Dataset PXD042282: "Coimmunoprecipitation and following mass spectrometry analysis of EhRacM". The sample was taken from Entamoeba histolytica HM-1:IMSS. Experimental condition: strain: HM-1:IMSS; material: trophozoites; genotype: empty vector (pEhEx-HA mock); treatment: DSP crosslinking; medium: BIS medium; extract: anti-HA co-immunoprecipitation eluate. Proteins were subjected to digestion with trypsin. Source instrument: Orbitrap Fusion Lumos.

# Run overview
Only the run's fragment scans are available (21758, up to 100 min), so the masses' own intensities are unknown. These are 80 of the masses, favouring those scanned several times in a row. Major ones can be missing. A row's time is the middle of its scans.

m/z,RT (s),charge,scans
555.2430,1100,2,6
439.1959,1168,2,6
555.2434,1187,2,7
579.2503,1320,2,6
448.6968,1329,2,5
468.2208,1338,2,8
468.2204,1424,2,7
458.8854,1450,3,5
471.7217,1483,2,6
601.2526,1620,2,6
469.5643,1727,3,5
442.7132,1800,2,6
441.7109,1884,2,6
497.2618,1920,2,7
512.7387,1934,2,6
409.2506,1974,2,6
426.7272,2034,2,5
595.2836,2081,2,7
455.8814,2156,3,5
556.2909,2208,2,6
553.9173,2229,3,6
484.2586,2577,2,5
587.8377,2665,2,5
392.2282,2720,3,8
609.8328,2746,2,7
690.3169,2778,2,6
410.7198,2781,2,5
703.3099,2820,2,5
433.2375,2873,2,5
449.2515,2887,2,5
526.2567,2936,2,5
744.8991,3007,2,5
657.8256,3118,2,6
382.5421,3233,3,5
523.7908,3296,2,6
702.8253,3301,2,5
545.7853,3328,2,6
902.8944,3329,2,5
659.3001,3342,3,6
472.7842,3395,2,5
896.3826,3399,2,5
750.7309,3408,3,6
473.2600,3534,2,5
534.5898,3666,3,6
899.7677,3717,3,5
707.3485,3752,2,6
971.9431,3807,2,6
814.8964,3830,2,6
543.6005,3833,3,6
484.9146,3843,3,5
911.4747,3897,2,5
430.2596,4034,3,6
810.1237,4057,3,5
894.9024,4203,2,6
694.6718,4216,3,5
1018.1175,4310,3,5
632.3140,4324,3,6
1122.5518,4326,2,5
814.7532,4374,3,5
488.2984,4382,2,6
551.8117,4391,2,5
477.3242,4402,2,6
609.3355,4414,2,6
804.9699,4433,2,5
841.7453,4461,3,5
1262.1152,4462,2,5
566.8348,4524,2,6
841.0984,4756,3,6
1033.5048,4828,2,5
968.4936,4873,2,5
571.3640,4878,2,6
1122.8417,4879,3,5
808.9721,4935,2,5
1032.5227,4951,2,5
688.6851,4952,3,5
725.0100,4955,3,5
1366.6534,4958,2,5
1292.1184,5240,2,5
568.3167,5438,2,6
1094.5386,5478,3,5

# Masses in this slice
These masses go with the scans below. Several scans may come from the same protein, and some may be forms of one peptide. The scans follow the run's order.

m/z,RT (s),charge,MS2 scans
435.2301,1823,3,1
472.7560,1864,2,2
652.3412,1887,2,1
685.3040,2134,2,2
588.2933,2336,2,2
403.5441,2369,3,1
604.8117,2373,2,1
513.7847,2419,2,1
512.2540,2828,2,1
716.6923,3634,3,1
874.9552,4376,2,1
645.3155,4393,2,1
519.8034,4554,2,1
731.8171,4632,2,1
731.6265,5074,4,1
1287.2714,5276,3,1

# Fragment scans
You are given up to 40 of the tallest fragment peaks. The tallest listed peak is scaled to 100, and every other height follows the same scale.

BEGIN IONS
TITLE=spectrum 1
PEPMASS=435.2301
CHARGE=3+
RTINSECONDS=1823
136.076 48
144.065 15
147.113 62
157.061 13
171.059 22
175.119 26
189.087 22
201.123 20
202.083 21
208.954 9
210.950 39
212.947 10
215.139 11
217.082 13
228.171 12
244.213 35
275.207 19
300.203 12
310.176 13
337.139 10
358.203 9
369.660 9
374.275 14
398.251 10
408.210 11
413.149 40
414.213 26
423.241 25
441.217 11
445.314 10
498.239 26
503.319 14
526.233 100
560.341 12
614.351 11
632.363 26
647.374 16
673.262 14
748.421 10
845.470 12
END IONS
Best candidate: DTIEPTSDGIKK - 0.99
Marked peaks: 147.113 y1, 189.087 a2, 217.082 b2, 275.207 y2, 423.241 y8^2, 445.314 y4, 560.341 y5, 647.374 y6, 748.421 y7, 845.470 y8

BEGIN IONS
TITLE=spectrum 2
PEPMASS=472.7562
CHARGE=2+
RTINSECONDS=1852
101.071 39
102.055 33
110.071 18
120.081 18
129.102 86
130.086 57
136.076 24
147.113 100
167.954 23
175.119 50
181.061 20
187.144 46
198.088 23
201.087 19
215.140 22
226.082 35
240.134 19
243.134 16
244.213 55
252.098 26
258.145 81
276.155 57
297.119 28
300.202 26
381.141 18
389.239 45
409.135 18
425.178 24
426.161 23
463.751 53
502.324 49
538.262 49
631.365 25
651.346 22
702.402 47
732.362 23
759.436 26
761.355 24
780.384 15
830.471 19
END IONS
Best candidate: QNAELIEK - 0.99
Marked peaks: 101.071 a1, 102.055 imm E, 129.102 y1-H2O, 130.086 y1-NH3, 147.113 y1, 201.087 internal AE, 215.140 internal EL-CO, 226.082 b2-NH3, 243.134 internal EL, 258.145 y2-H2O, 276.155 y2, 297.119 b3-NH3, 389.239 y3, 425.178 b4-H2O, 426.161 b4-NH3, 463.751 parent-H2O^2, 502.324 y4, 538.262 b5-H2O, 631.365 y5, 651.346 b6-H2O, 702.402 y6, 780.384 b7-H2O

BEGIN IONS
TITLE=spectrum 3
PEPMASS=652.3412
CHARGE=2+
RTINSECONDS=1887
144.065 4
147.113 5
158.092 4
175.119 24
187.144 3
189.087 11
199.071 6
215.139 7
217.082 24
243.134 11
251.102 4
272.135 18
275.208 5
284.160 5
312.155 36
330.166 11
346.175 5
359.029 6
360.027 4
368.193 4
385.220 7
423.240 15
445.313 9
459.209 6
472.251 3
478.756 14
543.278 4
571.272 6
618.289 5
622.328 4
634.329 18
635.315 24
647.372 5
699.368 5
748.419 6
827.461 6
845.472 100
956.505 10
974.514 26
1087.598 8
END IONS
The same neutral mass as scan 1, at another charge. The peaks in common include that scan's b2, y1, y2, y4, y6, y7, y8 and y8^2.
Best candidate: DTIEPTSDGIKK - 0.99
Marked peaks: 147.113 y1, 187.144 internal TI-CO, 189.087 a2, 199.071 b2-H2O, 215.139 internal TI, 217.082 b2, 243.134 internal IE, 275.208 y2, 312.155 b3-H2O, 330.166 b3, 423.240 y8^2, 445.313 y4, 459.209 b4, 478.756 y9-H2O^2, 571.272 internal PTSDGI, 647.372 y6, 748.419 y7, 827.461 y8-H2O, 845.472 y8, 956.505 y9-H2O, 974.514 y9, 1087.598 y10

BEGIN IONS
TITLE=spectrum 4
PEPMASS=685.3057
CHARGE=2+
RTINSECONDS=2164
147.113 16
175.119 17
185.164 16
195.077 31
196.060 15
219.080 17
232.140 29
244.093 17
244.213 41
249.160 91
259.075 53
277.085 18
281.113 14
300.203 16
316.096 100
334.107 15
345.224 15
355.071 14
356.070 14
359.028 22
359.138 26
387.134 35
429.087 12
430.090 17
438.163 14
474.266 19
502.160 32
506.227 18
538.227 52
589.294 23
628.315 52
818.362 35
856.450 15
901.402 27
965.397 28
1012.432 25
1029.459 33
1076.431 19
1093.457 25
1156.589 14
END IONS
Best candidate: YIQM(ox)NDDGIER - 0.99
Marked peaks: 175.119 y1, 249.160 a2, 474.266 y4, 538.227 y9-H2O^2, 589.294 y5, 818.362 y7, 901.402 y8-CH4SO, 965.397 y8, 1029.459 y9-CH4SO, 1076.431 y9-NH3, 1093.457 y9

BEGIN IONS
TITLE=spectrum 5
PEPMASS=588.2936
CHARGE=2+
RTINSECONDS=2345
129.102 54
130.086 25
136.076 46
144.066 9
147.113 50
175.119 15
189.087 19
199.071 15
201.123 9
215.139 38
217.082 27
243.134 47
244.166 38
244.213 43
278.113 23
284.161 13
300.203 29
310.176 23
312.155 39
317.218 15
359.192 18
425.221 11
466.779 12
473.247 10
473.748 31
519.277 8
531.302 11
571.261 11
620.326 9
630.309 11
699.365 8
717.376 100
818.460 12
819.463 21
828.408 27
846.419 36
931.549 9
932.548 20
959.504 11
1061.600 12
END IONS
Compared with scan 3, the neutral mass is about 128.10 Da lighter. The peaks in common include scan 3's b2 and y1. Moved by the same mass, divided by the ion's charge: scan 3's y4 to 317.218 (y3 here), y6 to 519.277 (y5 here), y7 to 620.326 (y6 here), y8 to 717.376 (y7 here), y8^2 to 359.192 (y7^2 here).
Best candidate: DTIEPTSDGIK - 0.99
Marked peaks: 129.102 y1-H2O, 130.086 y1-NH3, 147.113 y1, 189.087 a2, 199.071 b2-H2O, 215.139 internal TI, 217.082 b2, 243.134 internal IE, 312.155 b3-H2O, 317.218 y3, 359.192 y7^2, 519.277 y5, 620.326 y6, 699.365 y7-H2O, 717.376 y7, 828.408 y8-H2O, 846.419 y8, 959.504 y9

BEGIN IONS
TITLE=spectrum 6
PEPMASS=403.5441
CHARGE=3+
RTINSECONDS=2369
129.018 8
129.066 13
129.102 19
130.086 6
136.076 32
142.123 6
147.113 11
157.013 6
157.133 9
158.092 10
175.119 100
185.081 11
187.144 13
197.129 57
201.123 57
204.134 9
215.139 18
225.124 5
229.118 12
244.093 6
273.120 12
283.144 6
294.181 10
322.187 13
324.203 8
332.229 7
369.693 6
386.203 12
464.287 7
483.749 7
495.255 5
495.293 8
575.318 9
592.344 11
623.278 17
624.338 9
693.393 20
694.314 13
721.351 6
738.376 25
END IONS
Best candidate: EIDINEYKGK - 0.99
Marked peaks: 129.102 y1-H2O, 130.086 y1-NH3, 136.076 imm Y, 147.113 y1, 204.134 y2, 215.139 a2, 225.124 b2-H2O, 332.229 y3, 369.693 y6^2, 483.749 y8^2, 495.293 y4, 624.338 y5, 721.351 y6-NH3, 738.376 y6

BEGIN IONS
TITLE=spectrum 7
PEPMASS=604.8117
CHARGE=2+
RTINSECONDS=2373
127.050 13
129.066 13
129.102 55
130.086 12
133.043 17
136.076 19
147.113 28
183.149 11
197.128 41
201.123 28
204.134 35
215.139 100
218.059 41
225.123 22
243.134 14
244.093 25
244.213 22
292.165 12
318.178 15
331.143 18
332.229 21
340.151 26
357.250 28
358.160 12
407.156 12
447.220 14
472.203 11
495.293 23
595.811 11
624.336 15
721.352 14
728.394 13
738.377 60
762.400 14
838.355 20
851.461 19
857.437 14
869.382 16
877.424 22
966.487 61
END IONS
Same neutral mass as scan 6, in a different charge state and at about the same time. Shared peaks include that scan's y1, y2, y3, y4, y5 and y6.
Best candidate: EIDINEYKGK - 0.99
Marked peaks: 129.102 y1-H2O, 130.086 y1-NH3, 136.076 imm Y, 147.113 y1, 204.134 y2, 215.139 a2, 225.123 b2-H2O, 243.134 b2, 244.093 internal NE, 292.165 internal YK, 332.229 y3, 340.151 b3-H2O, 358.160 b3, 407.156 internal NEY, 472.203 internal DINE, 495.293 y4, 595.811 parent-H2O^2, 624.336 y5, 721.352 y6-NH3, 738.377 y6, 851.461 y7, 966.487 y8

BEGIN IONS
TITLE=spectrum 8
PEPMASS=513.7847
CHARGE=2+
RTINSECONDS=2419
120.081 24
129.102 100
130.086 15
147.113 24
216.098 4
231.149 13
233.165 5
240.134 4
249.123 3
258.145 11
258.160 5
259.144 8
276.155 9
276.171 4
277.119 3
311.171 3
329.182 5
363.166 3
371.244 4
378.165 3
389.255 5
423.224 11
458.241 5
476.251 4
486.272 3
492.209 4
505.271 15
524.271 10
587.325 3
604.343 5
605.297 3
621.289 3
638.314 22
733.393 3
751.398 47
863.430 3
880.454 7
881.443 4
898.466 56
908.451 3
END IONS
Best candidate: KFINTFEK - 0.99
Marked peaks: 120.081 imm F, 129.102 y1-H2O, 130.086 y1-NH3, 147.113 y1, 216.098 internal NT, 249.123 internal TF, 258.145 y2-H2O, 258.160 b2-H2O, 259.144 b2-NH3, 276.155 y2, 276.171 b2, 277.119 internal FE, 311.171 internal INT-H2O, 329.182 internal INT, 363.166 internal NTF, 371.244 b3-H2O, 378.165 internal TFE, 389.255 b3, 423.224 y3, 476.251 internal FINT, 486.272 b4-NH3, 492.209 internal NTFE, 505.271 parent-NH3^2, 524.271 y4, 604.343 b5, 621.289 y5-NH3, 638.314 y5, 751.398 y6, 863.430 b7-NH3, 880.454 b7, 881.443 y7-NH3, 898.466 y7

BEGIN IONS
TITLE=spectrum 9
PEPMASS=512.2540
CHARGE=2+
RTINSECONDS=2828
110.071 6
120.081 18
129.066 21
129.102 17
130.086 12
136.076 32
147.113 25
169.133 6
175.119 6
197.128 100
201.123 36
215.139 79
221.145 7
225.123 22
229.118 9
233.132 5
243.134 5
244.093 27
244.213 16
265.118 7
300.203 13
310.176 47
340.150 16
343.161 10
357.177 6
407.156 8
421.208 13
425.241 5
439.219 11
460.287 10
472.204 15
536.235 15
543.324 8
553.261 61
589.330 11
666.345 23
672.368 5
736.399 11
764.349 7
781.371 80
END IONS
Compared with scan 7, this peptide measures about 185.12 Da lighter. Shared peaks include that scan's b2 and y1. Moved by the same mass: that scan's y4 to 310.176 (y2 here), y5 to 439.219 (y3 here), y6 to 553.261 (y4 here), y7 to 666.345 (y5 here), y8 to 781.371 (y6 here).
Best candidate: EIDINEYK - 0.99
Marked peaks: 129.102 y1-H2O, 130.086 y1-NH3, 136.076 imm Y, 147.113 y1, 201.123 internal ID-CO, 215.139 a2, 225.123 b2-H2O, 229.118 internal ID, 243.134 b2, 244.093 internal NE, 310.176 y2, 340.150 b3-H2O, 343.161 internal DIN, 357.177 internal INE, 407.156 internal NEY, 421.208 y3-H2O, 439.219 y3, 472.204 internal DINE, 536.235 y4-NH3, 553.261 y4, 666.345 y5, 764.349 y6-NH3, 781.371 y6

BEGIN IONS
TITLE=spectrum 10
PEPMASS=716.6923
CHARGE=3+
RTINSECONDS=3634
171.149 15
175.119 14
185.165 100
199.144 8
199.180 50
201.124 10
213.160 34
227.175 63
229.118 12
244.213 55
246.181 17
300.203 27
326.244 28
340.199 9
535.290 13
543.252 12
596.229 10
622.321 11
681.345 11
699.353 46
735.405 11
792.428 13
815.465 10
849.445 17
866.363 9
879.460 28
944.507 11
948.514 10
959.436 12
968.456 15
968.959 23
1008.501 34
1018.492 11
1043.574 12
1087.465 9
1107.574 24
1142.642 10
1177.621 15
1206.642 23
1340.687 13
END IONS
Best candidate: IVEEAEHYTQVNNFDIVK - 0.90
Marked peaks: 185.165 a2, 213.160 b2, 246.181 y2, 735.405 y6, 849.445 y7, 948.514 y8, 968.456 y16^2, 968.959 y16^2 isotope, 1177.621 y10, 1340.687 y11
Probable second peptide in the scan: LIVVESGLSQM(ox)IK (2+, m/z 716.91): 227.175 b2, 326.244 b3, 535.290 y4, 622.321 y5, 792.428 y7, 879.460 y8, 1008.501 y9, 1107.574 y10, 1206.642 y11

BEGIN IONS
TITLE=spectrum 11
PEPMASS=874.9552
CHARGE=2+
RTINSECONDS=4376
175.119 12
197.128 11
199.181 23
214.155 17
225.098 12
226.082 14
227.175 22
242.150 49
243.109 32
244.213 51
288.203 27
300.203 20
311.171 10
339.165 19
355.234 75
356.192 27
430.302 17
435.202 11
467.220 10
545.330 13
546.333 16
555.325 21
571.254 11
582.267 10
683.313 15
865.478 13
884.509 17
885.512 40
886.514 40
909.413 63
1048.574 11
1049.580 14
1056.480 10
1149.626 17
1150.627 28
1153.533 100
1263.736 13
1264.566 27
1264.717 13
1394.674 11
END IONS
Best candidate: ILQIQPFPETFC(cam)QK - 0.99
Marked peaks: 199.181 a2, 214.155 internal LQ-CO, 227.175 b2, 242.150 internal LQ, 355.234 b3, 435.202 y3, 582.267 y4, 683.313 y5, 909.413 y7, 1048.574 b9-H2O, 1049.580 b9-H2O isotope, 1056.480 y8, 1149.626 b10-H2O, 1153.533 y9, 1264.566 y10-NH3, 1394.674 y11

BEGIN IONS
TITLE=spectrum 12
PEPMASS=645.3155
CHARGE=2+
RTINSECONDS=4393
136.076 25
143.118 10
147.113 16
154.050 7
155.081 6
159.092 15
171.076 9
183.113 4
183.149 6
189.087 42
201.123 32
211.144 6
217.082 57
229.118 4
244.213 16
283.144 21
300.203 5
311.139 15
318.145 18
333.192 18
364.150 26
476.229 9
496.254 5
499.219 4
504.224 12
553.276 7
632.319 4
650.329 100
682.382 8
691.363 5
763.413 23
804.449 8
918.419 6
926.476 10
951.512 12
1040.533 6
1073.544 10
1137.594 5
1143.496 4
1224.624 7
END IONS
Best candidate: SEFYIPGYWK - 0.99
Marked peaks: 136.076 imm Y, 147.113 y1, 155.081 internal PG, 159.092 imm W, 183.149 internal IP-CO, 189.087 a2, 211.144 internal IP, 217.082 b2, 283.144 internal FY-CO, 311.139 internal FY, 318.145 internal PGY, 333.192 y2, 364.150 b3, 496.254 y3, 504.224 internal PGYW, 553.276 y4, 650.329 y5, 763.413 y6, 926.476 y7, 1073.544 y8
Probable second peptide in the scan: DLQNLQSWFISVDKDK (3+, m/z 646.00): 229.118 b2, 691.363 y6, 804.449 y7, 951.512 y8, 1137.594 y9, 1224.624 y10

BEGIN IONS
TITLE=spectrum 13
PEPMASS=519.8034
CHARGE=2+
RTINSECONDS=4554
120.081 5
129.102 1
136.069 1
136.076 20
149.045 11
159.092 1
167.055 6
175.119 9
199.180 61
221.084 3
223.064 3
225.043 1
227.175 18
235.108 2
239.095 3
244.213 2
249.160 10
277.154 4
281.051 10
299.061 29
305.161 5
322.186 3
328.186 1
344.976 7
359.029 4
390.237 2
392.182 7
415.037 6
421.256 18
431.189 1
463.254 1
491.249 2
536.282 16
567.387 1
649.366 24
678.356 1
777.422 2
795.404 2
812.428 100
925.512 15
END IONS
Best candidate: IIYLDVFR - 0.99
Marked peaks: 120.081 imm F, 136.076 imm Y, 175.119 y1, 199.180 a2, 227.175 b2, 249.160 internal IY-CO, 277.154 internal IY, 305.161 y2-NH3, 322.186 y2, 328.186 internal LDV, 390.237 b3, 392.182 internal YLD, 421.256 y3, 491.249 internal YLDV, 536.282 y4, 649.366 y5, 795.404 y6-NH3, 812.428 y6, 925.512 y7

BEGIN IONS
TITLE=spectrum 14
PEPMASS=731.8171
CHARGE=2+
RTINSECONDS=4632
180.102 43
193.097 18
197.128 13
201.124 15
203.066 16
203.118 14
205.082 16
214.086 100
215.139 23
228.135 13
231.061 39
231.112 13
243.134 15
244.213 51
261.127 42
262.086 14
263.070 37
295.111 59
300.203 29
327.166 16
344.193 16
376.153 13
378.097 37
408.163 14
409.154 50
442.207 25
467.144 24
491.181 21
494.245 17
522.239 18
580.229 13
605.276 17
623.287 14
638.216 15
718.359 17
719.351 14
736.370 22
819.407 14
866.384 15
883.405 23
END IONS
Best candidate: TVGM(ox)PC(cam)SPC(cam)PQGR - 0.60
Marked peaks: 201.124 b2

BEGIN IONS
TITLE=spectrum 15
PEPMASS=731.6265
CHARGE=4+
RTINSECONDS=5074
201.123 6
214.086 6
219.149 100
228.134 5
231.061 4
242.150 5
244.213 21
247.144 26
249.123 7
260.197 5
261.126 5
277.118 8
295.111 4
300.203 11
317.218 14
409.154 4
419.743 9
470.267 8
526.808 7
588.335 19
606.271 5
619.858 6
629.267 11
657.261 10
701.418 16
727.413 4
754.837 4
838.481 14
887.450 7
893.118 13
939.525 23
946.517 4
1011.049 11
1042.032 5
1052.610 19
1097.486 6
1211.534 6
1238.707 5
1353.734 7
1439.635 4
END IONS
Best candidate: FVFEENHPTIENLDSVLTHIGVDGIK - 0.90
Marked peaks: 219.149 a2, 228.134 internal NL, 247.144 b2, 249.123 internal FE-CO, 260.197 y2, 277.118 internal FE, 317.218 y3, 419.743 y8^2, 470.267 y9^2, 526.808 y10^2, 588.335 y6, 619.858 y12^2, 701.418 y7, 838.481 y8, 893.118 y24^3, 939.525 y9, 1011.049 y19^2, 1052.610 y10, 1238.707 y12, 1353.734 y13

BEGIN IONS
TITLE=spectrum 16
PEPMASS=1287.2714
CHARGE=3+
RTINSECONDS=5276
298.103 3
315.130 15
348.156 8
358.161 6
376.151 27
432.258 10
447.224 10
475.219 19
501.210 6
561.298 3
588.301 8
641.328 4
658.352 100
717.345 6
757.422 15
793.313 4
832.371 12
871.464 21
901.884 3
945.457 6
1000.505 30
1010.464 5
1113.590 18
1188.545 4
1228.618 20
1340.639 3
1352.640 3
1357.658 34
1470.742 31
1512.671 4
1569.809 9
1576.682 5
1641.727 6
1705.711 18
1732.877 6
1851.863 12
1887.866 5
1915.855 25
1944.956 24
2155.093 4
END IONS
Best candidate: ANEWYEIVM(ox)SHAEEPIPDYVIEDIENVPEGISR - 0.99
Marked peaks: 298.103 b3-NH3, 315.130 b3, 358.161 internal IED, 376.151 internal PDY, 432.258 y4, 447.224 internal IVM(ox)S, 475.219 internal PDYV, 501.210 b4, 561.298 y5, 588.301 internal PDYVI, 641.328 y6-NH3, 658.352 y6, 717.345 internal PDYVIE, 757.422 y7, 793.313 b6, 871.464 y8, 901.884 b15^2, 1000.505 y9, 1113.590 y10, 1228.618 y11, 1340.639 y12-NH3, 1357.658 y12, 1470.742 y13, 1512.671 b13-CH4SO, 1569.809 y14, 1576.682 b13, 1641.727 b14-CH4SO, 1705.711 b14, 1732.877 y15, 1851.863 b16-CH4SO, 1887.866 a16, 1915.855 b16, 1944.956 y17, 2155.093 y19

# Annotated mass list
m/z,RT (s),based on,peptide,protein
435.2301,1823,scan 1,DTIEPTSDGIKK,a variant or close relative of Putative peroxiredoxin (P19476)
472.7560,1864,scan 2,QNAELIEK,TBC domain containing protein (C4LZ27)
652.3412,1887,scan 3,DTIEPTSDGIKK,a variant or close relative of Putative peroxiredoxin (P19476)
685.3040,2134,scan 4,YIQM(ox)NDDGIER,a variant or close relative of Putative peroxiredoxin (P19476)
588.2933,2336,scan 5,DTIEPTSDGIK,a variant or close relative of Putative peroxiredoxin (P19476)
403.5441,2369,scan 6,EIDINEYKGK,a variant or close relative of Putative peroxiredoxin (P19476)
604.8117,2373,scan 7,EIDINEYKGK,a variant or close relative of Putative peroxiredoxin (P19476)
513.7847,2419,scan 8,KFINTFEK,Putative peroxiredoxin (P19476)
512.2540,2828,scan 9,EIDINEYK,a variant or close relative of Putative peroxiredoxin (P19476)
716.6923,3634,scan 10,IVEEAEHYTQVNNFDIVK,TBC domain containing protein (C4LZ27)
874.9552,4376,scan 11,ILQIQPFPETFC(cam)QK,TBC domain containing protein (C4LZ27)
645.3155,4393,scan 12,SEFYIPGYWK,TBC domain containing protein (C4LZ27)
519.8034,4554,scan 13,IIYLDVFR,TBC domain containing protein (C4LZ27)
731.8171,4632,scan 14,TVGM(ox)PC(cam)SPC(cam)PQGR (uncertain),-
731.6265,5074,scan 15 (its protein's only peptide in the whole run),FVFEENHPTIENLDSVLTHIGVDGIK,"Purine nucleoside phosphorylase, putative (C4MAV9) (rests on one peptide)"
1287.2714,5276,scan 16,ANEWYEIVM(ox)SHAEEPIPDYVIEDIENVPEGISR,TBC domain containing protein (C4LZ27)

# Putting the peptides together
- Scans 1, 3, 4, 5, 6, 7, 8 and 9: 6 peptides of Putative peroxiredoxin (P19476) or of its close relatives.
- Scans 2, 10, 11, 12, 13 and 16: 6 peptides of TBC domain containing protein (EHI_009510, C4LZ27). These scans cover residues 30-78, 133-142, 170-183 and 256-273 of its 312 residues.